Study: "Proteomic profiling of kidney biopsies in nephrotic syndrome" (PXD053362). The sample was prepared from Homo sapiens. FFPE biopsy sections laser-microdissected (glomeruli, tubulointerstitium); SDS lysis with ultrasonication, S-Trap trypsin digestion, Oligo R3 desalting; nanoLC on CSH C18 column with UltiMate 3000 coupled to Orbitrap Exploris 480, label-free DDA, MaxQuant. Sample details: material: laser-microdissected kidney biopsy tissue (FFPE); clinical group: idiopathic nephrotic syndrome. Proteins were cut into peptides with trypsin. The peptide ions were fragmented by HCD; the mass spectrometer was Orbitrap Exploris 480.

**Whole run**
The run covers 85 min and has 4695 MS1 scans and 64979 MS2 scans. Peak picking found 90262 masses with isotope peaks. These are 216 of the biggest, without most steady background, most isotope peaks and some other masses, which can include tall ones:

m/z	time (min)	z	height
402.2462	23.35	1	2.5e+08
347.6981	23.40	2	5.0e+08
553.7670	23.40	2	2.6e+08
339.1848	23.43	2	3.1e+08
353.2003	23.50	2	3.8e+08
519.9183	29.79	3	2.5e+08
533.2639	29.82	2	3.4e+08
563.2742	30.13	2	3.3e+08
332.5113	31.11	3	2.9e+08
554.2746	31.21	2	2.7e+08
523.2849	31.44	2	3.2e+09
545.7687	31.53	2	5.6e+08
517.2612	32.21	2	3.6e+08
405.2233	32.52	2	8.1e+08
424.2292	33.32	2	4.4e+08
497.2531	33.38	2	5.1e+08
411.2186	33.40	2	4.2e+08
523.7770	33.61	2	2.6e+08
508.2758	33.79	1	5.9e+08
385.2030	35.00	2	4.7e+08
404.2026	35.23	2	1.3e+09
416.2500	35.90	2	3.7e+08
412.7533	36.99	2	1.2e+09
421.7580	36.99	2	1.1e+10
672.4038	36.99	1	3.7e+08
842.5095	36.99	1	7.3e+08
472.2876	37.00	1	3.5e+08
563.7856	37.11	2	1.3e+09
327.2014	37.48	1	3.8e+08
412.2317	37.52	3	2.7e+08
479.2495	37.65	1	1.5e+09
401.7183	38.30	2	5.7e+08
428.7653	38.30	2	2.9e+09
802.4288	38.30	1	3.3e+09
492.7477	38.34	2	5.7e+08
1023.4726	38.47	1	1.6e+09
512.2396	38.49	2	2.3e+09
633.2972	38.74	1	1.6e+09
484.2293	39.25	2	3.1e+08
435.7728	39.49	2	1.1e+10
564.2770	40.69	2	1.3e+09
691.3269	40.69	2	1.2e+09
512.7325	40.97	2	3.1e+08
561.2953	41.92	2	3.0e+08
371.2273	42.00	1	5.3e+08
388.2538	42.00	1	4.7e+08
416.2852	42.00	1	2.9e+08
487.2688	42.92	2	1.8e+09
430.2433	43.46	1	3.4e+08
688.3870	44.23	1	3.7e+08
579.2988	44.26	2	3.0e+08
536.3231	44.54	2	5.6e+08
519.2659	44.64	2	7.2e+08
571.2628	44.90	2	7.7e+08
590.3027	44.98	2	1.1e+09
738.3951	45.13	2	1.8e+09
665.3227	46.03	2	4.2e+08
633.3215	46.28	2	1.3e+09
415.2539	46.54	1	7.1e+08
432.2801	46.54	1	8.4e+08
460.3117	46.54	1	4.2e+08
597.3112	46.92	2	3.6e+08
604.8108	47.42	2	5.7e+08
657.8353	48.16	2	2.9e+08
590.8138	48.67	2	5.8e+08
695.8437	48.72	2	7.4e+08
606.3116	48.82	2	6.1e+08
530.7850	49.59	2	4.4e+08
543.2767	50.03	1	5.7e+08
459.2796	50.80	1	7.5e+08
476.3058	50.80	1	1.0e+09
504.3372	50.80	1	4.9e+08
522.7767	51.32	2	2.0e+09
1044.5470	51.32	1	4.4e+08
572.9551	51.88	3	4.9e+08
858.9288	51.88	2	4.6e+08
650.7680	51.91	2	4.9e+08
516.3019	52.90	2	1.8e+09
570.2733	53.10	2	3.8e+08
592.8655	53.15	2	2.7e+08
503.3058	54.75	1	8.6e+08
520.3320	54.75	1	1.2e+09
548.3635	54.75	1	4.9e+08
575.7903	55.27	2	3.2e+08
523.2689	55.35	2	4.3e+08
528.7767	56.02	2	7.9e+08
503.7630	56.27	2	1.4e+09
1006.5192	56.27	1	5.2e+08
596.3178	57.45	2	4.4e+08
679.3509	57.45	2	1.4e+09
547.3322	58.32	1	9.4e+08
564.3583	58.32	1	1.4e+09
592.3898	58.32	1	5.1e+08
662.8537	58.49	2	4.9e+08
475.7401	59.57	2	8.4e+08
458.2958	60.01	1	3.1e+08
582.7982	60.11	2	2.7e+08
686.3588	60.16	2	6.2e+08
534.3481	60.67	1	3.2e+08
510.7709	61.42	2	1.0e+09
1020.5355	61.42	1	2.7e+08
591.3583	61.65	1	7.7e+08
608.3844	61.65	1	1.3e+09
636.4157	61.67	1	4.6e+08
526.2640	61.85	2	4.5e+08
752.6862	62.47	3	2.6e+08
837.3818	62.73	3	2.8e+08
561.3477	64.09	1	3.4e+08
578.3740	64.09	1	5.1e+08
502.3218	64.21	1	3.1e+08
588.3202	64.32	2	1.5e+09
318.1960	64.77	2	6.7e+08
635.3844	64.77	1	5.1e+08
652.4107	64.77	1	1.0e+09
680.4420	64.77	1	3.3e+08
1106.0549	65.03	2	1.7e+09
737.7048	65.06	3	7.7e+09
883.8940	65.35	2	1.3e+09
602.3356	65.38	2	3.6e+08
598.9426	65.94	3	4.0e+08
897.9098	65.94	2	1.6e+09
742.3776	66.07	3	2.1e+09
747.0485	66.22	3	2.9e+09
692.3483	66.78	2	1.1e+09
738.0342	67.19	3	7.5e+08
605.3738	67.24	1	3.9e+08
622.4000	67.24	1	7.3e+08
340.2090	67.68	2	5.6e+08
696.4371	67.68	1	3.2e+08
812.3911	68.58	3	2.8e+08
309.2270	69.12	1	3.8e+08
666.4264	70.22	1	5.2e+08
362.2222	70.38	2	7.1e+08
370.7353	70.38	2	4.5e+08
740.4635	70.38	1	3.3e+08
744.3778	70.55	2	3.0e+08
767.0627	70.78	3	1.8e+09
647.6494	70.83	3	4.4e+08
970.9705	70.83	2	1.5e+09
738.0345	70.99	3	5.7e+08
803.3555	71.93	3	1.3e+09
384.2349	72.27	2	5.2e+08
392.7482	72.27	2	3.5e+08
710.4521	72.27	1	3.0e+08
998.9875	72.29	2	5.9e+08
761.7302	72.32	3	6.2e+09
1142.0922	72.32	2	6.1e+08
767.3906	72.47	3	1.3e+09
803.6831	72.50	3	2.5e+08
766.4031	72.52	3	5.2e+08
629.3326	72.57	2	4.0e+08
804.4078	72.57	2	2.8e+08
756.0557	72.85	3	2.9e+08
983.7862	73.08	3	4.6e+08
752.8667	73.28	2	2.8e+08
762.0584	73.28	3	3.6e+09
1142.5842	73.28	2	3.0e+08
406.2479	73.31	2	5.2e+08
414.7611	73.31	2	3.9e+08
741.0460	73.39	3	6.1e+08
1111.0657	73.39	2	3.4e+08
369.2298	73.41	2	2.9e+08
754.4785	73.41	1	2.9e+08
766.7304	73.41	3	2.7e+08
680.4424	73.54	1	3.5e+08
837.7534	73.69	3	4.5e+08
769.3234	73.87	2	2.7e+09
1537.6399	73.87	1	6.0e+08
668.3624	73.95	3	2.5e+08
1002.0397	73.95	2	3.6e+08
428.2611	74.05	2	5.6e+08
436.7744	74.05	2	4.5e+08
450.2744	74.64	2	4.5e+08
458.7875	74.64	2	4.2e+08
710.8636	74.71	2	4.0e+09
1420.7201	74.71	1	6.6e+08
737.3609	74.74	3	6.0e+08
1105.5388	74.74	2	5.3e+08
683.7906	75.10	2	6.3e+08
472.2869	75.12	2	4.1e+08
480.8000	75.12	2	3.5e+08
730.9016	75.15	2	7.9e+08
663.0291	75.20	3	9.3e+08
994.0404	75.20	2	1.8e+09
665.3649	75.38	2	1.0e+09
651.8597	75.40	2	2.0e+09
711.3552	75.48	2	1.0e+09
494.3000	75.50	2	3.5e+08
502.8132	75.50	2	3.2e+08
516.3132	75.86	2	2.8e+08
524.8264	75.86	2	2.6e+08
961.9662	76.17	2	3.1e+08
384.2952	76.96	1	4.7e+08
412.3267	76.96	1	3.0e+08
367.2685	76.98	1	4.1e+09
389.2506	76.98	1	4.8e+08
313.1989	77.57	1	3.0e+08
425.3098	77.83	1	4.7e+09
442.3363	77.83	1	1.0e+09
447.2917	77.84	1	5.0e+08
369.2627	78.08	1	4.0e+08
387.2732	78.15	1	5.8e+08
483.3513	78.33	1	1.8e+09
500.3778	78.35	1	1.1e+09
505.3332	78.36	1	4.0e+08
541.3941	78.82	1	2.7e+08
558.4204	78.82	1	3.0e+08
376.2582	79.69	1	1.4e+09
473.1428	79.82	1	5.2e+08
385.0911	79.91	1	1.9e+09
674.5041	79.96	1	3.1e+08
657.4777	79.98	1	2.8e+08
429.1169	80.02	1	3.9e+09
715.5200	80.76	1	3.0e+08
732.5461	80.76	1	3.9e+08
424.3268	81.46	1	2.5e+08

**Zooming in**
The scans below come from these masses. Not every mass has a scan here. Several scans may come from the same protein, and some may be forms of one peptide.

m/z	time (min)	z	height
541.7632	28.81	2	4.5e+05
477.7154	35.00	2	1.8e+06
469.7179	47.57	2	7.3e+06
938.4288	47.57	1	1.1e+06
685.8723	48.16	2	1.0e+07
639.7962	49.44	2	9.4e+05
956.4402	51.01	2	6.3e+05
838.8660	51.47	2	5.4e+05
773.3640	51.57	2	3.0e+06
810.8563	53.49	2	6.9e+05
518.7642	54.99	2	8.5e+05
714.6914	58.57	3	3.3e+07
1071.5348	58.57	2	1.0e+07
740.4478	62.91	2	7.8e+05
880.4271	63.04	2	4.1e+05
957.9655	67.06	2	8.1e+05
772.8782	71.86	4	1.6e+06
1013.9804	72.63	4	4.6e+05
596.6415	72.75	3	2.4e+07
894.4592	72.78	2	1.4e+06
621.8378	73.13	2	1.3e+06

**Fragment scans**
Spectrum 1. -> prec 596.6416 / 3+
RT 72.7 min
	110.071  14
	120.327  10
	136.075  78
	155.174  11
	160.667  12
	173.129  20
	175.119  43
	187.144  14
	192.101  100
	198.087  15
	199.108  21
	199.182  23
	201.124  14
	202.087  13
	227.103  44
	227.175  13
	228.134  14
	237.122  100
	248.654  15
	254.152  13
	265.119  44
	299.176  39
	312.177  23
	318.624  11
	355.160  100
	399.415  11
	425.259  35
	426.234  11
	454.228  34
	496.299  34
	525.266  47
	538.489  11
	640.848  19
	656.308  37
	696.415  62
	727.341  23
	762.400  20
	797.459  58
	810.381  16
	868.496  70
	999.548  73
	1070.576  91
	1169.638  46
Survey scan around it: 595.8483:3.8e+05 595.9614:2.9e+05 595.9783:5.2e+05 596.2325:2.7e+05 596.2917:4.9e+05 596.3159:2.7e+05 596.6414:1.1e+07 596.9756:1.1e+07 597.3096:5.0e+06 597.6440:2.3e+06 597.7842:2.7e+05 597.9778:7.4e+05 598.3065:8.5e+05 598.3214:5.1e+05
Marked peaks:
- 175.119: y1 +R
- 312.177: y2 +H
- 425.259: y3 +L
- 496.299: y4 +A
- 248.654: y4 2+
- 299.176: y5 2+ +T
- 696.415: y6 +V
- 797.459: y7 +T
- 868.496: y8 +A
- 999.548: y9 +M
- 1070.576: y10 +A
- 1169.638: y11 +V
- 762.400: y14 2+ +PEQ
- 265.119: b2 +YT
- 426.234: y8-NH3 2+
- 640.848: y12-NH3 2+
- 237.122: a2
- 173.129: internal-TV-CO
- 199.108: internal-TP
- 201.124: internal-TV
- 227.103: internal-PE
- 228.134: internal-QV
- 355.160: internal-PEQ
- 454.228: internal-PEQV
- 525.266: internal-PEQVA
- 656.308: internal-PEQVAM
- 110.071: H immonium
- 136.075: Y immonium
First choice: YTPEQVAMATVTALHR [firm]

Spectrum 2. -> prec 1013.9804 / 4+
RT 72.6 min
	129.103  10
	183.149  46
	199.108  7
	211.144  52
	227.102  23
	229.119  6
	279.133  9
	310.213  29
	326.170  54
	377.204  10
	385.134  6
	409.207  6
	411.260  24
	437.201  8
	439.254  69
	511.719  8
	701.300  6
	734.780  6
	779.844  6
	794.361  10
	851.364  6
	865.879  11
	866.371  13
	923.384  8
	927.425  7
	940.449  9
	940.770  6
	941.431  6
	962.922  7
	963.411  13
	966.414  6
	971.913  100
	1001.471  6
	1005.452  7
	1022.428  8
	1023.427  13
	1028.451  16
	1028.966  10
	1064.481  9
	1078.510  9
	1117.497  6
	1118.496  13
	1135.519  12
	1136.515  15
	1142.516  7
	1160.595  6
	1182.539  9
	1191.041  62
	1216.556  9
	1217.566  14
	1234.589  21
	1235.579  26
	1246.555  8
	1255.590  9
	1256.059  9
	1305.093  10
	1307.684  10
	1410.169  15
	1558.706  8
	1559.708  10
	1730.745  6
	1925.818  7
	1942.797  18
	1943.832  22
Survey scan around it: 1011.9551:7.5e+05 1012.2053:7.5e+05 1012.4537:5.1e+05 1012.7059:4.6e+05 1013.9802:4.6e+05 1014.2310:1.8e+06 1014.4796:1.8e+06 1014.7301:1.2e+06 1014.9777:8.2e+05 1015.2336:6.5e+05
Marked peaks:
- 377.204: y3 +TEK
- 927.425: y7
- 1064.481: y8 +H
- 1558.706: y12
- 779.844: y12 2+
- 1730.745: y14 +GD
- 865.879: y14 2+
- 923.384: y15 2+ +D
- 1942.797: y16 +P
- 971.913: y16 2+
- 1028.451: y17 2+ +I
- 1142.516: y19 2+ +EV
- 1191.041: y20 2+ +P
- 794.361: y20 3+
- 1305.093: y22 2+ +VE
- 1410.169: y24 2+ +PI
- 940.449: y24 3+
- 851.364: b7
- 1022.428: b9 +NG
- 1135.519: b10 +L
- 1234.589: b11 +V
- 129.103: y1-H2O
- 1925.818: y16-NH3
- 962.922: y16-H2O 2+
- 963.411: y16-NH3 2+
- 1182.539: y20-NH3 2+
- 1246.555: y21-H2O 2+
- 1117.497: b10-H2O
- 1118.496: b10-NH3
- 1216.556: b11-H2O
- 1217.566: b11-NH3
- 183.149: internal-PI-CO
- 199.108: internal-EP-CO
- 211.144: internal-PI
- 227.102: internal-EP
- 229.119: internal-VE
- 310.213: internal-LVP
- 326.170: internal-VEP
- 385.134: internal-PDGD
- 439.254: internal-PIVE
- 1136.515: b10 M+1
- 1559.708: y12 M+1
First choice: YASIC(cam)QQNGLVPIVEPEVIPDGDHDLEHC(cam)QYVTEK [good]

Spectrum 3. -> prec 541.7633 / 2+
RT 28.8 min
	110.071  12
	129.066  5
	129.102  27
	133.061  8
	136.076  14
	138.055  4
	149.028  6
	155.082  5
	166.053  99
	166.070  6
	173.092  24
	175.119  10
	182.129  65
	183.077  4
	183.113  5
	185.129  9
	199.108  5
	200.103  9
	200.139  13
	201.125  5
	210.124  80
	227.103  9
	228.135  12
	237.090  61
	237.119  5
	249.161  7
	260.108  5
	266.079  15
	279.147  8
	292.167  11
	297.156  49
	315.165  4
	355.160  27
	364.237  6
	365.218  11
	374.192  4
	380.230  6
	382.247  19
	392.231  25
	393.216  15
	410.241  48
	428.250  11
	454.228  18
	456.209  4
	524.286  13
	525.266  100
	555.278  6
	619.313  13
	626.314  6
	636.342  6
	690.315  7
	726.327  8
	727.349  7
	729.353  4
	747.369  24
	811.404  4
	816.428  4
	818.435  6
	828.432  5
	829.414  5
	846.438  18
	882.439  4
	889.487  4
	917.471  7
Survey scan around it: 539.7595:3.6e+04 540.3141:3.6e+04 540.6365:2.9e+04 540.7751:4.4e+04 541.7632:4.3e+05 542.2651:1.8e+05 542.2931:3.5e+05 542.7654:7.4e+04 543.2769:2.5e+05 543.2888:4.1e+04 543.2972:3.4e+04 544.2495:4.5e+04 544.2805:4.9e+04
Marked peaks:
- 166.053: y1 +M(ox)
- 237.090: y2 +A
- 690.315: y6
- 292.167: b2 +KY
- 393.216: b3 +T
- 619.313: b5 +PE
- 747.369: b6 +Q
- 374.192: b6 2+
- 846.438: b7 +V
- 917.471: b8 +A
- 173.092: y2-CH4SO
- 626.314: y6-CH4SO
- 237.119: b4-NH3 2+
- 729.353: b6-H2O
- 828.432: b7-H2O
- 829.414: b7-NH3
- 365.218: a3
- 355.160: internal-PEQ
- 454.228: internal-PEQV
- 456.209: internal-TPEQ
- 525.266: internal-PEQVA
- 136.076: Y immonium
First choice: KYTPEQVAM(ox) [firm]

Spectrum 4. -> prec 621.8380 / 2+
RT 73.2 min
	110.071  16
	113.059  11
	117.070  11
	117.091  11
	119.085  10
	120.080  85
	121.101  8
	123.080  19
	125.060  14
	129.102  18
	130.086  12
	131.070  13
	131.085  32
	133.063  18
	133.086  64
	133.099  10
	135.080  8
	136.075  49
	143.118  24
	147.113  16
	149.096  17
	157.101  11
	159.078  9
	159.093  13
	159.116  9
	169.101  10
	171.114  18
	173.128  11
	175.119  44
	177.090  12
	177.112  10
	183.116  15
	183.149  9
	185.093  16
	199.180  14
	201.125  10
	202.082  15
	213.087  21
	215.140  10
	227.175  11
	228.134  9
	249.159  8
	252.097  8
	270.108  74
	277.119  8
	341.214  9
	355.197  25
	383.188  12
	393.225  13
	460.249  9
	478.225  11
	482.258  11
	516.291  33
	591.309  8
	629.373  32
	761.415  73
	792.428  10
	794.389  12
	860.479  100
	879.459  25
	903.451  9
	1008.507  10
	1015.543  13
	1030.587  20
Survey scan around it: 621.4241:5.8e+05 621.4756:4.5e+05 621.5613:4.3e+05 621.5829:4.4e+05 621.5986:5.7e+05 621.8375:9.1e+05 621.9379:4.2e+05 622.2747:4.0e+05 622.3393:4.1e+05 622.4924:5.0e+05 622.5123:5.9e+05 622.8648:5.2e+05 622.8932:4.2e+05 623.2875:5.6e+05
Marked peaks:
- 175.119: y1 +R
- 478.225: y4 +TSD
- 591.309: y5 +L
- 761.415: y7 +GL
- 860.479: y8 +V
- 1030.587: y10 +GI
- 213.087: b2 +DP
- 270.108: b3 +G
- 383.188: b4 +I
- 482.258: b5 +V
- 252.097: b3-H2O
- 185.093: a2
- 355.197: a4
First choice: DPGIVGLLTSDR [firm]

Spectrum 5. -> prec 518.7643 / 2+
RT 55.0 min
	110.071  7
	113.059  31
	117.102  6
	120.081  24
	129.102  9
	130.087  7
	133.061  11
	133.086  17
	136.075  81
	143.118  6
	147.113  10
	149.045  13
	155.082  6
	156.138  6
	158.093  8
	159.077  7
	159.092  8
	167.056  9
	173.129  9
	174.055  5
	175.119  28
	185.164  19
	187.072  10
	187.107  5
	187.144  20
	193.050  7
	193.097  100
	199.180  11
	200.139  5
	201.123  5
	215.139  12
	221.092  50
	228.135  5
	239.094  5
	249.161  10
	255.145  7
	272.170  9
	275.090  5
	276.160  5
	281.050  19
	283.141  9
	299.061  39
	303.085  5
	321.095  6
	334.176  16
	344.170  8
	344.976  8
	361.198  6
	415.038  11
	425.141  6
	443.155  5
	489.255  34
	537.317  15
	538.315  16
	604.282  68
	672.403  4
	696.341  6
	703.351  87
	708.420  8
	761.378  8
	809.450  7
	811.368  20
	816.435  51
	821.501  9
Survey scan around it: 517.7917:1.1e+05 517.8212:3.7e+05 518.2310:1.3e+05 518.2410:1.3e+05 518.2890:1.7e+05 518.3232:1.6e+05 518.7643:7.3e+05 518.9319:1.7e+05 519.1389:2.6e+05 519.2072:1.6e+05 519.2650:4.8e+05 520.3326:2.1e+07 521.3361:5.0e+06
Marked peaks:
- 175.119: y1 +R
- 361.198: y2 +W
- 489.255: y3 +Q
- 604.282: y4 +D
- 703.351: y5 +V
- 816.435: y6 +L
- 221.092: b2 +GY
- 334.176: b3 +L
- 158.093: y1-NH3
- 344.170: y2-NH3
- 193.097: a2
- 136.075: Y immonium
- 159.092: W immonium
First choice: GYLVDQWR [firm]

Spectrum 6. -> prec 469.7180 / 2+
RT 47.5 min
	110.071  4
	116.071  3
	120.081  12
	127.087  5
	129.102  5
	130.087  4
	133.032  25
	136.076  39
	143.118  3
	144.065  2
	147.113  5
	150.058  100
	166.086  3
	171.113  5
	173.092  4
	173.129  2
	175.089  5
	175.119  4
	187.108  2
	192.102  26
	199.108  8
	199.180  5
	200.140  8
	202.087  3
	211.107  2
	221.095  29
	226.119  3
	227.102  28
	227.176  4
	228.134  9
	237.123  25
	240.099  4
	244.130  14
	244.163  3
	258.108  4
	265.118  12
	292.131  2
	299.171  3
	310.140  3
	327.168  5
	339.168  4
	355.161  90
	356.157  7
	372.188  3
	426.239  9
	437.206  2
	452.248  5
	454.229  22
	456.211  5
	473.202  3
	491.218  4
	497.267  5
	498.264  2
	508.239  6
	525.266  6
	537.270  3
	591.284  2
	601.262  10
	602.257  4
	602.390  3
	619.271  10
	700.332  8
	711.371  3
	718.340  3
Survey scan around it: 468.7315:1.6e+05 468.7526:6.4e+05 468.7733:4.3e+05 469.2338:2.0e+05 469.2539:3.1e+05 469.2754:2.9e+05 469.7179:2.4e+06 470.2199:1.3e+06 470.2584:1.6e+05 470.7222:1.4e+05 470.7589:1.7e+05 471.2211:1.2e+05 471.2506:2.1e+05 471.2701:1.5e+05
Marked peaks:
- 150.058: y1 +M
- 221.095: y2 +A
- 265.118: b2 +YT
- 491.218: b4 +PE
- 619.271: b5 +Q
- 718.340: b6 +V
- 473.202: b4-H2O
- 601.262: b5-H2O
- 700.332: b6-H2O
- 237.123: a2
- 299.171: internal-QVA
- 355.161: internal-PEQ
- 454.229: internal-PEQV
- 456.211: internal-TPEQ
- 525.266: internal-PEQVA
- 136.076: Y immonium
First choice: YTPEQVAM [firm]

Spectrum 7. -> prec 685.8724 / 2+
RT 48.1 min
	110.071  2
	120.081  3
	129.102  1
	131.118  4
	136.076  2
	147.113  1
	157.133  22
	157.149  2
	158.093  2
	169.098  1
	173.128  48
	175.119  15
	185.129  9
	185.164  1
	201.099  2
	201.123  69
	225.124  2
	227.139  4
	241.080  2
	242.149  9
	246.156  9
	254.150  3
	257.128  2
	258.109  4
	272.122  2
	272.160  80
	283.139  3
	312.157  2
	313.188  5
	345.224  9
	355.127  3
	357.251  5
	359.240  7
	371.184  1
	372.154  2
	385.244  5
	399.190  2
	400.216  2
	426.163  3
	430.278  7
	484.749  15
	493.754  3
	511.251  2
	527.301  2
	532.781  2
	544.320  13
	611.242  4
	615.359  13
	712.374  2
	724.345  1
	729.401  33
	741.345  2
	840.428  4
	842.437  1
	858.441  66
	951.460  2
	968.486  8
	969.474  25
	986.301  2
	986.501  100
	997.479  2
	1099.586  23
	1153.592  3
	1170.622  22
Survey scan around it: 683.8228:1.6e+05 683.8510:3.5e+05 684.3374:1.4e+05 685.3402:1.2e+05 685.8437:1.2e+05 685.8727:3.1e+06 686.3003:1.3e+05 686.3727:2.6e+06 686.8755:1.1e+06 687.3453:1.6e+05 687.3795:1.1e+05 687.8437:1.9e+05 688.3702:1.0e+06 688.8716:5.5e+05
Marked peaks:
- 175.119: y1 +R
- 246.156: y2 +A
- 359.240: y3 +L
- 430.278: y4 +A
- 544.320: y5 +N
- 615.359: y6 +A
- 729.401: y7 +N
- 858.441: y8 +E
- 986.501: y9 +Q
- 493.754: y9 2+
- 1099.586: y10 +I
- 1170.622: y11 +A
- 201.123: b2 +SL
- 272.160: b3 +A
- 385.244: b4 +I
- 158.093: y1-NH3
- 712.374: y7-NH3
- 840.428: y8-H2O
- 968.486: y9-H2O
- 969.474: y9-NH3
- 484.749: y9-H2O 2+
- 1153.592: y11-NH3
- 254.150: b3-H2O
- 173.128: a2
- 357.251: a4
- 157.133: internal-LA-CO
- 185.129: internal-LA
- 242.149: internal-IQ
- 258.109: internal-QE
- 313.188: internal-AIQ
- 372.154: internal-QEN
First choice: SLAIQENANALAR [firm]

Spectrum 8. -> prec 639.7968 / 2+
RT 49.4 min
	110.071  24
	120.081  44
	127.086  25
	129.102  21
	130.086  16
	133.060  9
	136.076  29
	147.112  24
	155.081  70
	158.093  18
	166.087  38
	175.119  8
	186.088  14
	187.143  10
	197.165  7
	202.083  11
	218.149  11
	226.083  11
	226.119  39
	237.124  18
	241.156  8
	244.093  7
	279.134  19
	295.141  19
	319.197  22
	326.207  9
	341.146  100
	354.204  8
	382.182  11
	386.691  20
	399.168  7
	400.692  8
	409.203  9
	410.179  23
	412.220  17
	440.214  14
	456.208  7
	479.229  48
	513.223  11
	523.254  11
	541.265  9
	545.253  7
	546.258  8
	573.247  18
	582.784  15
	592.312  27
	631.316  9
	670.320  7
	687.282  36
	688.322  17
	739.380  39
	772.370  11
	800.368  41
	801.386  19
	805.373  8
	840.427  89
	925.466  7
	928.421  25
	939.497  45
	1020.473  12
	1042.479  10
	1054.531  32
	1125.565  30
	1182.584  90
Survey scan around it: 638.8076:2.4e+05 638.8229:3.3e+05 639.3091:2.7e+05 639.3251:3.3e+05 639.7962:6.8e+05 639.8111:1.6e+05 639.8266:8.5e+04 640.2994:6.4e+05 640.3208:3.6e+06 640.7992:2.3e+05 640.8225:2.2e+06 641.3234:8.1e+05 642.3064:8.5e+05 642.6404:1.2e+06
Marked peaks:
- 166.087: y1 +F
- 237.124: y2 +A
- 479.229: y4 +QN
- 592.312: y5 +L
- 202.083: b2 +SN
- 410.179: b4 +AH
- 573.247: b5 +Y
- 687.282: b6 +N
- 800.368: b7 +L
- 400.692: b7 2+
- 928.421: b8 +Q
- 1042.479: b9 +N
- 456.208: b8-NH3 2+
- 513.223: b9-NH3 2+
- 382.182: a4
- 545.253: a5
- 110.071: H immonium
- 120.081: F immonium
- 136.076: Y immonium
First choice: SNAHYNLQNAF [firm]

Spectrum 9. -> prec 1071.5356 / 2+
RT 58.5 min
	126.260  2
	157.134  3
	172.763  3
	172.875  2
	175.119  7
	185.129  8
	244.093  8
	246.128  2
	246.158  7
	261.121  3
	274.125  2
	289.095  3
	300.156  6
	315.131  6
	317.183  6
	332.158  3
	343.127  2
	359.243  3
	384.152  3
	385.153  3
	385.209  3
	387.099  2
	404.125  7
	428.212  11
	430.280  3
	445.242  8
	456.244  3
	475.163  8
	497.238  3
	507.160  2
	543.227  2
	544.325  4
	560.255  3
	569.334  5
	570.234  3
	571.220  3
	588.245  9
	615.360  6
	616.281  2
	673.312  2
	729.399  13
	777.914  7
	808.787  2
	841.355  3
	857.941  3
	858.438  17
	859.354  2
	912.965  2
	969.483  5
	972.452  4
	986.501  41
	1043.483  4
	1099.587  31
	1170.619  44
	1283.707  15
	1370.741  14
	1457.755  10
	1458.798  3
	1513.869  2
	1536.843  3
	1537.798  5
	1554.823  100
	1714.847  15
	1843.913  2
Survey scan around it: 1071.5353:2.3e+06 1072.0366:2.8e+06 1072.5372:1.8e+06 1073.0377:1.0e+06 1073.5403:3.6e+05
Against scan 7, the neutral mass is about 771.33 Da heavier. Shared peaks include that scan's y4, y5, y6, y7, y8, y9, y10 and y11. Moved by the same mass: that scan's b2 to 972.452 (b9 here), b3 to 1043.483 (b10 here).
Marked peaks:
- 175.119: y1 +R
- 246.158: y2 +A
- 359.243: y3 +L
- 430.280: y4 +A
- 544.325: y5 +N
- 615.360: y6 +A
- 729.399: y7 +N
- 858.438: y8 +E
- 986.501: y9 +Q
- 1099.587: y10 +I
- 1170.619: y11 +A
- 1283.707: y12 +L
- 1370.741: y13 +S
- 1457.755: y14 +S
- 1554.823: y15 +P
- 777.914: y15 2+
- 1714.847: y16 +C(cam)
- 857.941: y16 2+
- 185.129: b2 +IA
- 300.156: b3 +D
- 428.212: b4 +Q
- 588.245: b5 +C(cam)
- 859.354: b8 +PSS
- 972.452: b9 +L
- 1043.483: b10 +A
- 969.483: y9-NH3
- 1536.843: y15-H2O
- 1537.798: y15-NH3
- 912.965: y17-H2O 2+
- 570.234: b5-H2O
- 571.220: b5-NH3
- 841.355: b8-H2O
- 157.134: a2
- 244.093: internal-DQ
- 289.095: internal-QC(cam)
- 315.131: internal-ADQ
- 385.209: internal-PSSL
- 404.125: internal-DQC(cam)
- 456.244: internal-PSSLA
- 475.163: internal-ADQC(cam)
- 569.334: internal-PSSLAI
First choice: IADQC(cam)PSSLAIQENANALAR [firm]

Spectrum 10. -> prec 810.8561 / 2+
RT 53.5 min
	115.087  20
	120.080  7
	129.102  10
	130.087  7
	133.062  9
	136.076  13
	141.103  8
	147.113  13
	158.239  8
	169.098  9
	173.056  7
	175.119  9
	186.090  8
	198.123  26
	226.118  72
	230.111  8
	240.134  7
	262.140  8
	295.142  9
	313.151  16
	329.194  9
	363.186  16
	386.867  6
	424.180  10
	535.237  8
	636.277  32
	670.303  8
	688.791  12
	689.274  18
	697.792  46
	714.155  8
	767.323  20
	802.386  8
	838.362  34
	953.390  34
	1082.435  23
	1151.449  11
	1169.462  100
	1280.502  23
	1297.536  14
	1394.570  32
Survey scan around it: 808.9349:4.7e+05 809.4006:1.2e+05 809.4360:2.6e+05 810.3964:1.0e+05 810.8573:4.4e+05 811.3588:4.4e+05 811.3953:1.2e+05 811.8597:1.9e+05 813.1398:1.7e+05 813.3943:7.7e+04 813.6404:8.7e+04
Marked peaks:
- 147.113: y1 +K
- 262.140: y2 +D
- 363.186: y3 +T
- 535.237: y5 +GD
- 636.277: y6 +T
- 767.323: y7 +M
- 838.362: y8 +A
- 953.390: y9 +D
- 1082.435: y10 +E
- 1169.462: y11 +S
- 1394.570: y13 +PQ
- 697.792: y13 2+
- 129.102: y1-H2O
- 130.087: y1-NH3
- 1151.449: y11-H2O
- 1280.502: y12-NH3
- 688.791: y13-H2O 2+
- 689.274: y13-NH3 2+
- 173.056: internal-GD
- 198.123: internal-PQ-CO
- 226.118: internal-PQ
- 295.142: internal-PQS-H2O
- 313.151: internal-PQS
First choice: (ac)-ALPQSEDAMTGDTDK [firm]

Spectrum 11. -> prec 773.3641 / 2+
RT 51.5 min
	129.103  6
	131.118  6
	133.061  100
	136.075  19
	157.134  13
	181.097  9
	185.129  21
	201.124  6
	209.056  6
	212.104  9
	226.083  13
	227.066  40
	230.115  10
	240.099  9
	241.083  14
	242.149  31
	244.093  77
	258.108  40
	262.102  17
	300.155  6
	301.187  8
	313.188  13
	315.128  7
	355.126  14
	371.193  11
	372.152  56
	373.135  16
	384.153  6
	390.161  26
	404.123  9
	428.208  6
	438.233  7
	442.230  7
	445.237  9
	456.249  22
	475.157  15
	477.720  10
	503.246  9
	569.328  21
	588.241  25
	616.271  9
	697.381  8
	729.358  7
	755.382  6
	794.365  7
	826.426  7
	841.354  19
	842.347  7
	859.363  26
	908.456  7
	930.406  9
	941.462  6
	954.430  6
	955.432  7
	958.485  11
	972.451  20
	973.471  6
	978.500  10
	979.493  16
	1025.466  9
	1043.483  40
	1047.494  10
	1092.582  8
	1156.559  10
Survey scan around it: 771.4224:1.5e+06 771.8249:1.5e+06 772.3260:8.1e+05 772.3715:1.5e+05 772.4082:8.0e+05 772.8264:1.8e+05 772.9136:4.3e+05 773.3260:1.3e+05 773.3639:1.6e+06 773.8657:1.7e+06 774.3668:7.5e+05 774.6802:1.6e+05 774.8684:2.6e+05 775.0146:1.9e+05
Against scan 9, this peptide measures about 596.34 Da lighter. The peaks in common include scan 9's b2, b3, b4, b5, b8, b9 and b10. Moved by the same mass: scan 9's y7 to 133.061 (y1 here), y8 to 262.102 (y2 here), y9 to 390.161 (y3 here), y10 to 503.246 (y4 here), y15 to 958.485 (y9 here).
Marked peaks:
- 133.061: y1 +N
- 262.102: y2 +E
- 390.161: y3 +Q
- 503.246: y4 +I
- 958.485: y9
- 185.129: b2 +IA
- 300.155: b3 +D
- 428.208: b4 +Q
- 588.241: b5 +C(cam)
- 859.363: b8 +PSS
- 972.451: b9 +L
- 1043.483: b10 +A
- 1156.559: b11 +I
- 244.093: y2-H2O
- 372.152: y3-H2O
- 373.135: y3-NH3
- 941.462: y9-NH3
- 841.354: b8-H2O
- 842.347: b8-NH3
- 954.430: b9-H2O
- 955.432: b9-NH3
- 1025.466: b10-H2O
- 157.134: a2
- 201.124: internal-SL
- 230.115: internal-QE-CO
- 240.099: internal-QE-H2O
- 242.149: internal-IQ
- 258.108: internal-QE
- 313.188: internal-AIQ
- 315.128: internal-ADQ
- 371.193: internal-IQE
- 404.123: internal-DQC(cam)
- 442.230: internal-AIQE
- 475.157: internal-ADQC(cam)
- 569.328: internal-PSSLAI
First choice: IADQC(cam)PSSLAIQEN [firm]

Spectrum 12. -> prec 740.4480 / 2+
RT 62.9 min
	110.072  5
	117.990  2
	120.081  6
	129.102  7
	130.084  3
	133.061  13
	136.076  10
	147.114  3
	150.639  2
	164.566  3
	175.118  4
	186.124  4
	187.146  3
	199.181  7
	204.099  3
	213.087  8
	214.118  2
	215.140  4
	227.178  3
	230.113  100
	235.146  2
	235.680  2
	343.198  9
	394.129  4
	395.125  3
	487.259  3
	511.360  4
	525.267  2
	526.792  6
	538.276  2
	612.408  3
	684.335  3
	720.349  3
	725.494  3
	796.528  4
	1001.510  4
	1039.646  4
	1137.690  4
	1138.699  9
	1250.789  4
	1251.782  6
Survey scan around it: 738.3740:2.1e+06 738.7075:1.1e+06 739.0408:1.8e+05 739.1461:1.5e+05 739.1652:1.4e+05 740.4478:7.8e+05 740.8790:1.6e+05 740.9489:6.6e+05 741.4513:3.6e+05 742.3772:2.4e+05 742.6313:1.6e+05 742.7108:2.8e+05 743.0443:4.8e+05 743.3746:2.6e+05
Marked peaks:
- 133.061: y1 +N
- 230.113: y2 +P
- 343.198: y3 +L
- 227.178: b2 +LL
- 511.360: b5 +GKV
- 612.408: b6 +T
- 725.494: b7 +I
- 796.528: b8 +A
- 1137.690: b12
- 1250.789: b13 +L
- 213.087: y2-NH3
- 199.181: a2
- 186.124: internal-GK
- 187.146: internal-TI-CO
- 214.118: internal-GGV
- 215.140: internal-TI
First choice: LLGKVTIAQGGVLPN [firm]

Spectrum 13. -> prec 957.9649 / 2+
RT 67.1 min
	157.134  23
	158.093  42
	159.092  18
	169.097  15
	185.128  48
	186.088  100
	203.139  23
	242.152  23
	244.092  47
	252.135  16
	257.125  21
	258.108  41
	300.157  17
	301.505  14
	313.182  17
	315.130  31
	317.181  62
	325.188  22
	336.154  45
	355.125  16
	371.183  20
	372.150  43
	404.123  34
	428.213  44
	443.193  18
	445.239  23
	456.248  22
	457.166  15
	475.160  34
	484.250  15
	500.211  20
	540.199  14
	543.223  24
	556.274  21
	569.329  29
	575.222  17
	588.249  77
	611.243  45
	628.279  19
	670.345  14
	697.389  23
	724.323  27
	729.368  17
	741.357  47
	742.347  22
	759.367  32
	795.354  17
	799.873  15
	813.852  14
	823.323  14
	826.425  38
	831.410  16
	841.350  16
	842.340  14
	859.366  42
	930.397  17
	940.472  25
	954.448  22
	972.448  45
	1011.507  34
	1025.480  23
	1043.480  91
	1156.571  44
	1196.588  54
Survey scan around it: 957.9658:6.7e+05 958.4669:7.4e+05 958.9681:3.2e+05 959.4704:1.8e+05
Against scan 9, this peptide measures about 227.14 Da lighter. Recurring here: scan 9's b2, b3, b4, b5, b8, b9 and b10. Moved by the same mass: scan 9's y4 to 203.139 (y2 here), y5 to 317.181 (y3 here), y9 to 759.367 (y7 here).
Marked peaks:
- 203.139: y2 +AL
- 317.181: y3 +N
- 759.367: y7
- 185.128: b2 +IA
- 300.157: b3 +D
- 428.213: b4 +Q
- 588.249: b5 +C(cam)
- 859.366: b8 +PSS
- 972.448: b9 +L
- 1043.480: b10 +A
- 1156.571: b11 +I
- 741.357: y7-H2O
- 742.347: y7-NH3
- 841.350: b8-H2O
- 842.340: b8-NH3
- 954.448: b9-H2O
- 1025.480: b10-H2O
- 157.134: a2
- 257.125: internal-ANA
- 315.130: internal-ADQ
- 372.150: internal-QEN
- 404.123: internal-DQC(cam)
- 443.193: internal-QENA
- 456.248: internal-PSSLA
- 475.160: internal-ADQC(cam)
- 569.329: internal-PSSLAI
First choice: IADQC(cam)PSSLAIQENANAL [firm]

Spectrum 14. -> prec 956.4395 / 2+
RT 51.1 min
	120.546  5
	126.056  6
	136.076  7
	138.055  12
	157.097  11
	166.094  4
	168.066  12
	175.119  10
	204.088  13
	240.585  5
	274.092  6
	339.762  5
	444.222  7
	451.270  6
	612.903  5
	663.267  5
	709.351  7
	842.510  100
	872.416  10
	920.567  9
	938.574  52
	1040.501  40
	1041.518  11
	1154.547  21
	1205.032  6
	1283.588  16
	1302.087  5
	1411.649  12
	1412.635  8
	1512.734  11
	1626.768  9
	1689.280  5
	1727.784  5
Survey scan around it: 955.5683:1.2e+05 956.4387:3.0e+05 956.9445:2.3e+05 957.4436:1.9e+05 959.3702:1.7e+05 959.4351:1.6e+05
Marked peaks:
- 175.119: y1 +R
- 451.270: y3 +YI
- 709.351: y5 +EE
- 872.416: y6 +Y
- 1040.501: y8 +PA
- 1154.547: y9 +N
- 1283.588: y10 +E
- 1411.649: y11 +Q
- 1727.784: y14 +TNT
- 157.097: a2
- 136.076: Y immonium
First choice: SPTNTQENPAYEEYIR [firm]

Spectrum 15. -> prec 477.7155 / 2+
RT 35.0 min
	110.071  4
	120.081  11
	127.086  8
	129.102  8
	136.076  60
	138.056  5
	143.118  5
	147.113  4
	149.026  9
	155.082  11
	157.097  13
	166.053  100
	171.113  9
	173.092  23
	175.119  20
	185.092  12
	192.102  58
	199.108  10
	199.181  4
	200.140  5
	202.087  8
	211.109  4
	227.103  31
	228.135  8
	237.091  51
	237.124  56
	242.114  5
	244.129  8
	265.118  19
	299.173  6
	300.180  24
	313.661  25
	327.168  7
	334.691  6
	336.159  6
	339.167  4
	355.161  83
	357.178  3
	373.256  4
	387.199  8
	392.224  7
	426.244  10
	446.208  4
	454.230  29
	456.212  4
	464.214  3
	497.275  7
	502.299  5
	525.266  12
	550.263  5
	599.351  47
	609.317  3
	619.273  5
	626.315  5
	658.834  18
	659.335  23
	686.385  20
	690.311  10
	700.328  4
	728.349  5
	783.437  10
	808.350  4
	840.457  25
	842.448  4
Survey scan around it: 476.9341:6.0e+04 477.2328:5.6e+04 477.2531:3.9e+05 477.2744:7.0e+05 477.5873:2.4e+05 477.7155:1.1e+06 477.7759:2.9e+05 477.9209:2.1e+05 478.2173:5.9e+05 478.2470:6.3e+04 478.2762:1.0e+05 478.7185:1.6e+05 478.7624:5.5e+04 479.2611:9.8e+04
Relative to scan 6, this peptide measures about 16.00 Da heavier. Recurring here: scan 6's b2 and b5. Shifted by that mass: that scan's y1 to 166.053, y2 to 237.091.
Marked peaks:
- 166.053: y1 +M(ox)
- 237.091: y2 +A
- 336.159: y3 +V
- 464.214: y4 +Q
- 690.311: y6 +PE
- 265.118: b2 +YT
- 619.273: b5 +PEQ
- 173.092: y2-CH4SO
- 446.208: y4-H2O
- 626.315: y6-CH4SO
- 700.328: b6-H2O
- 237.124: a2
- 299.173: internal-QVA
- 339.167: internal-EQV-H2O
- 355.161: internal-PEQ
- 357.178: internal-EQV
- 454.230: internal-PEQV
- 456.212: internal-TPEQ
- 525.266: internal-PEQVA
- 136.076: Y immonium
First choice: YTPEQVAM(ox) [firm]

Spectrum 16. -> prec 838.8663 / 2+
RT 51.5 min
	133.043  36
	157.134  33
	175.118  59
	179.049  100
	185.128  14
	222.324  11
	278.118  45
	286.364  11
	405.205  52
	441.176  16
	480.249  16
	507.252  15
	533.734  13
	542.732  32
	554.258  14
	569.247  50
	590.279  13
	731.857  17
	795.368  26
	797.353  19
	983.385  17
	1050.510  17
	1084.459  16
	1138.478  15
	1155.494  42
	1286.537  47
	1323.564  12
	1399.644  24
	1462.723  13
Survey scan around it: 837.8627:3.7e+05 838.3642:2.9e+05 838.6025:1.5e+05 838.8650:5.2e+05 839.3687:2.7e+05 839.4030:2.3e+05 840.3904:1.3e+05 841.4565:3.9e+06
Marked peaks:
- 179.049: y1 +C(cam)
- 278.118: y2 +V
- 441.176: b4
- 554.258: b5 +I
- 797.353: b7 +NE
- 1084.459: b10 +GET
- 542.732: b10 2+
- 1155.494: b11 +A
- 1286.537: b12 +M
- 1138.478: b11-NH3
- 569.247: b11-H2O 2+
- 133.043: C(cam) immonium
First choice: SSEHINEGETAMLVC(cam) [firm]

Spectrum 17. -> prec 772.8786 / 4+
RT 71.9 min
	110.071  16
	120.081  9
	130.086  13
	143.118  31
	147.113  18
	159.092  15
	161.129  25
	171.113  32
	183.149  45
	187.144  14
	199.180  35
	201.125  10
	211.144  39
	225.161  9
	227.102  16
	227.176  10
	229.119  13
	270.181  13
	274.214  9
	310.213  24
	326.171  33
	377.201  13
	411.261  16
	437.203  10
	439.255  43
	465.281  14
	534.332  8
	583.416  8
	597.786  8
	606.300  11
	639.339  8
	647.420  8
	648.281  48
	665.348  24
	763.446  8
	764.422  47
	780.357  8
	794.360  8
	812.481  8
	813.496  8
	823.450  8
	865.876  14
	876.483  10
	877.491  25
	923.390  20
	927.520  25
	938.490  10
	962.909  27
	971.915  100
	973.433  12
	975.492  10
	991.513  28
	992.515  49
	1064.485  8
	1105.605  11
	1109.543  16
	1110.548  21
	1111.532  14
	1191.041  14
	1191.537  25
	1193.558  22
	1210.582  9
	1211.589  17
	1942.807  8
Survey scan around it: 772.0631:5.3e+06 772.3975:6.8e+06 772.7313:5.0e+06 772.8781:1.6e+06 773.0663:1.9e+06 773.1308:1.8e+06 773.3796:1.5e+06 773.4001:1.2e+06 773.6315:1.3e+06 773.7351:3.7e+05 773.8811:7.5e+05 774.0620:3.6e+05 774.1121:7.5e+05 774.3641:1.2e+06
Against scan 2, the neutral mass is about 964.41 Da lighter. The peaks in common include scan 2's y3, y8, y14 2+, y15 2+, y16 2+, y20 2+ and y20 3+. Shifted by that mass: scan 2's b10 to 171.113 (b2 here), b11 to 270.181 (b3 here).
Marked peaks:
- 147.113: y1 +K
- 377.201: y3 +TE
- 639.339: y5 +YV
- 1064.485: y8 +HC(cam)Q
- 865.876: y14 2+
- 923.390: y15 2+ +D
- 971.915: y16 2+ +P
- 648.281: y16 3+
- 1191.041: y20 2+
- 794.360: y20 3+
- 171.113: b2 +GL
- 270.181: b3 +V
- 130.086: y1-NH3
- 962.909: y16-H2O 2+
- 143.118: a2
- 310.213: internal-LVP
- 326.171: internal-VEP
- 439.255: internal-PIVE
- 665.348: internal-PIVEPE
- 110.071: H immonium
- 1191.537: y20 2+ M+1
First choice: GLVPIVEPEVIPDGDHDLEHC(cam)QYVTEK [good]

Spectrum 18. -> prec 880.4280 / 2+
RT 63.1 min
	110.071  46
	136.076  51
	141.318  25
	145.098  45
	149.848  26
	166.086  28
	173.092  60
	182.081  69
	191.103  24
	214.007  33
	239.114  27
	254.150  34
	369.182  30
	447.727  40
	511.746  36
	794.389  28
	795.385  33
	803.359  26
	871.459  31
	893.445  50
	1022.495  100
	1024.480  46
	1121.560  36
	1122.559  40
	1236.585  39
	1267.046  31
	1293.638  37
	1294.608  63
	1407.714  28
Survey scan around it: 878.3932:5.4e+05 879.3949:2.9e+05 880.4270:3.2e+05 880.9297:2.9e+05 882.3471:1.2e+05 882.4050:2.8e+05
Marked peaks:
- 182.081: y1 +Y
- 239.114: b2 +HT
- 794.389: b7
- 893.445: b8 +V
- 1022.495: b9 +E
- 511.746: b9 2+
- 1121.560: b10 +V
- 1236.585: b11 +D
- 145.098: internal-TA-CO
- 173.092: internal-TA
- 110.071: H immonium
- 136.076: Y immonium
- 1122.559: b10 M+1
First choice: HTLGQQEVEVDGLTAY [good]

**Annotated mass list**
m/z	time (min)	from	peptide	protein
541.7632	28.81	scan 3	KYTPEQVAM(ox)	ALDOB
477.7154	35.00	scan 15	YTPEQVAM(ox)	ALDOB
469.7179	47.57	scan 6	YTPEQVAM	ALDOB
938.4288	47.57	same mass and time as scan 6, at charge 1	YTPEQVAM	ALDOB
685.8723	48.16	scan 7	SLAIQENANALAR	ALDOB
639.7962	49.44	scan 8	SNAHYNLQNAF	SPTBN1
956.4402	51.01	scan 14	SPTNTQENPAYEEYIR	ACOX2
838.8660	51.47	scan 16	SSEHINEGETAMLVC(cam)	BSG
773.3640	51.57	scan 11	IADQC(cam)PSSLAIQEN	ALDOB
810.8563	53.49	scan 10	(ac)-ALPQSEDAMTGDTDK	a variant or close relative of ANK3
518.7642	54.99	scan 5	GYLVDQWR	ACE
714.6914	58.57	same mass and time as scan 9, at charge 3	IADQC(cam)PSSLAIQENANALAR	ALDOB
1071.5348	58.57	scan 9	IADQC(cam)PSSLAIQENANALAR	ALDOB
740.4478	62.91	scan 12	LLGKVTIAQGGVLPN	H2AC7 (or a close relative)
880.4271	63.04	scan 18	HTLGQQEVEVDGLTAY	AMDHD2
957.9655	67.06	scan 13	IADQC(cam)PSSLAIQENANAL	ALDOB
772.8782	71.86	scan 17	GLVPIVEPEVIPDGDHDLEHC(cam)QYVTEK	ALDOB
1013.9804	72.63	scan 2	YASIC(cam)QQNGLVPIVEPEVIPDGDHDLEHC(cam)QYVTEK	ALDOB
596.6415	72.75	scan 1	YTPEQVAMATVTALHR	ALDOB
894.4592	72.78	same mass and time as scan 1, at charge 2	YTPEQVAMATVTALHR	ALDOB
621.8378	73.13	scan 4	DPGIVGLLTSDR	AMDHD2

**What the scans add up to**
- Scans 1, 2, 3, 6, 7, 9, 11, 13, 15 and 17: 9 peptides of Fructose-bisphosphate aldolase B (ALDOB, P05062). These scans cover residues 154-208 and 243-259 of its 364 residues.
- Scans 4 and 18: 2 peptides of N-acetylglucosamine-6-phosphate deacetylase (AMDHD2, Q9Y303). These scans cover residues 244-255 and 306-321 of its 409 residues.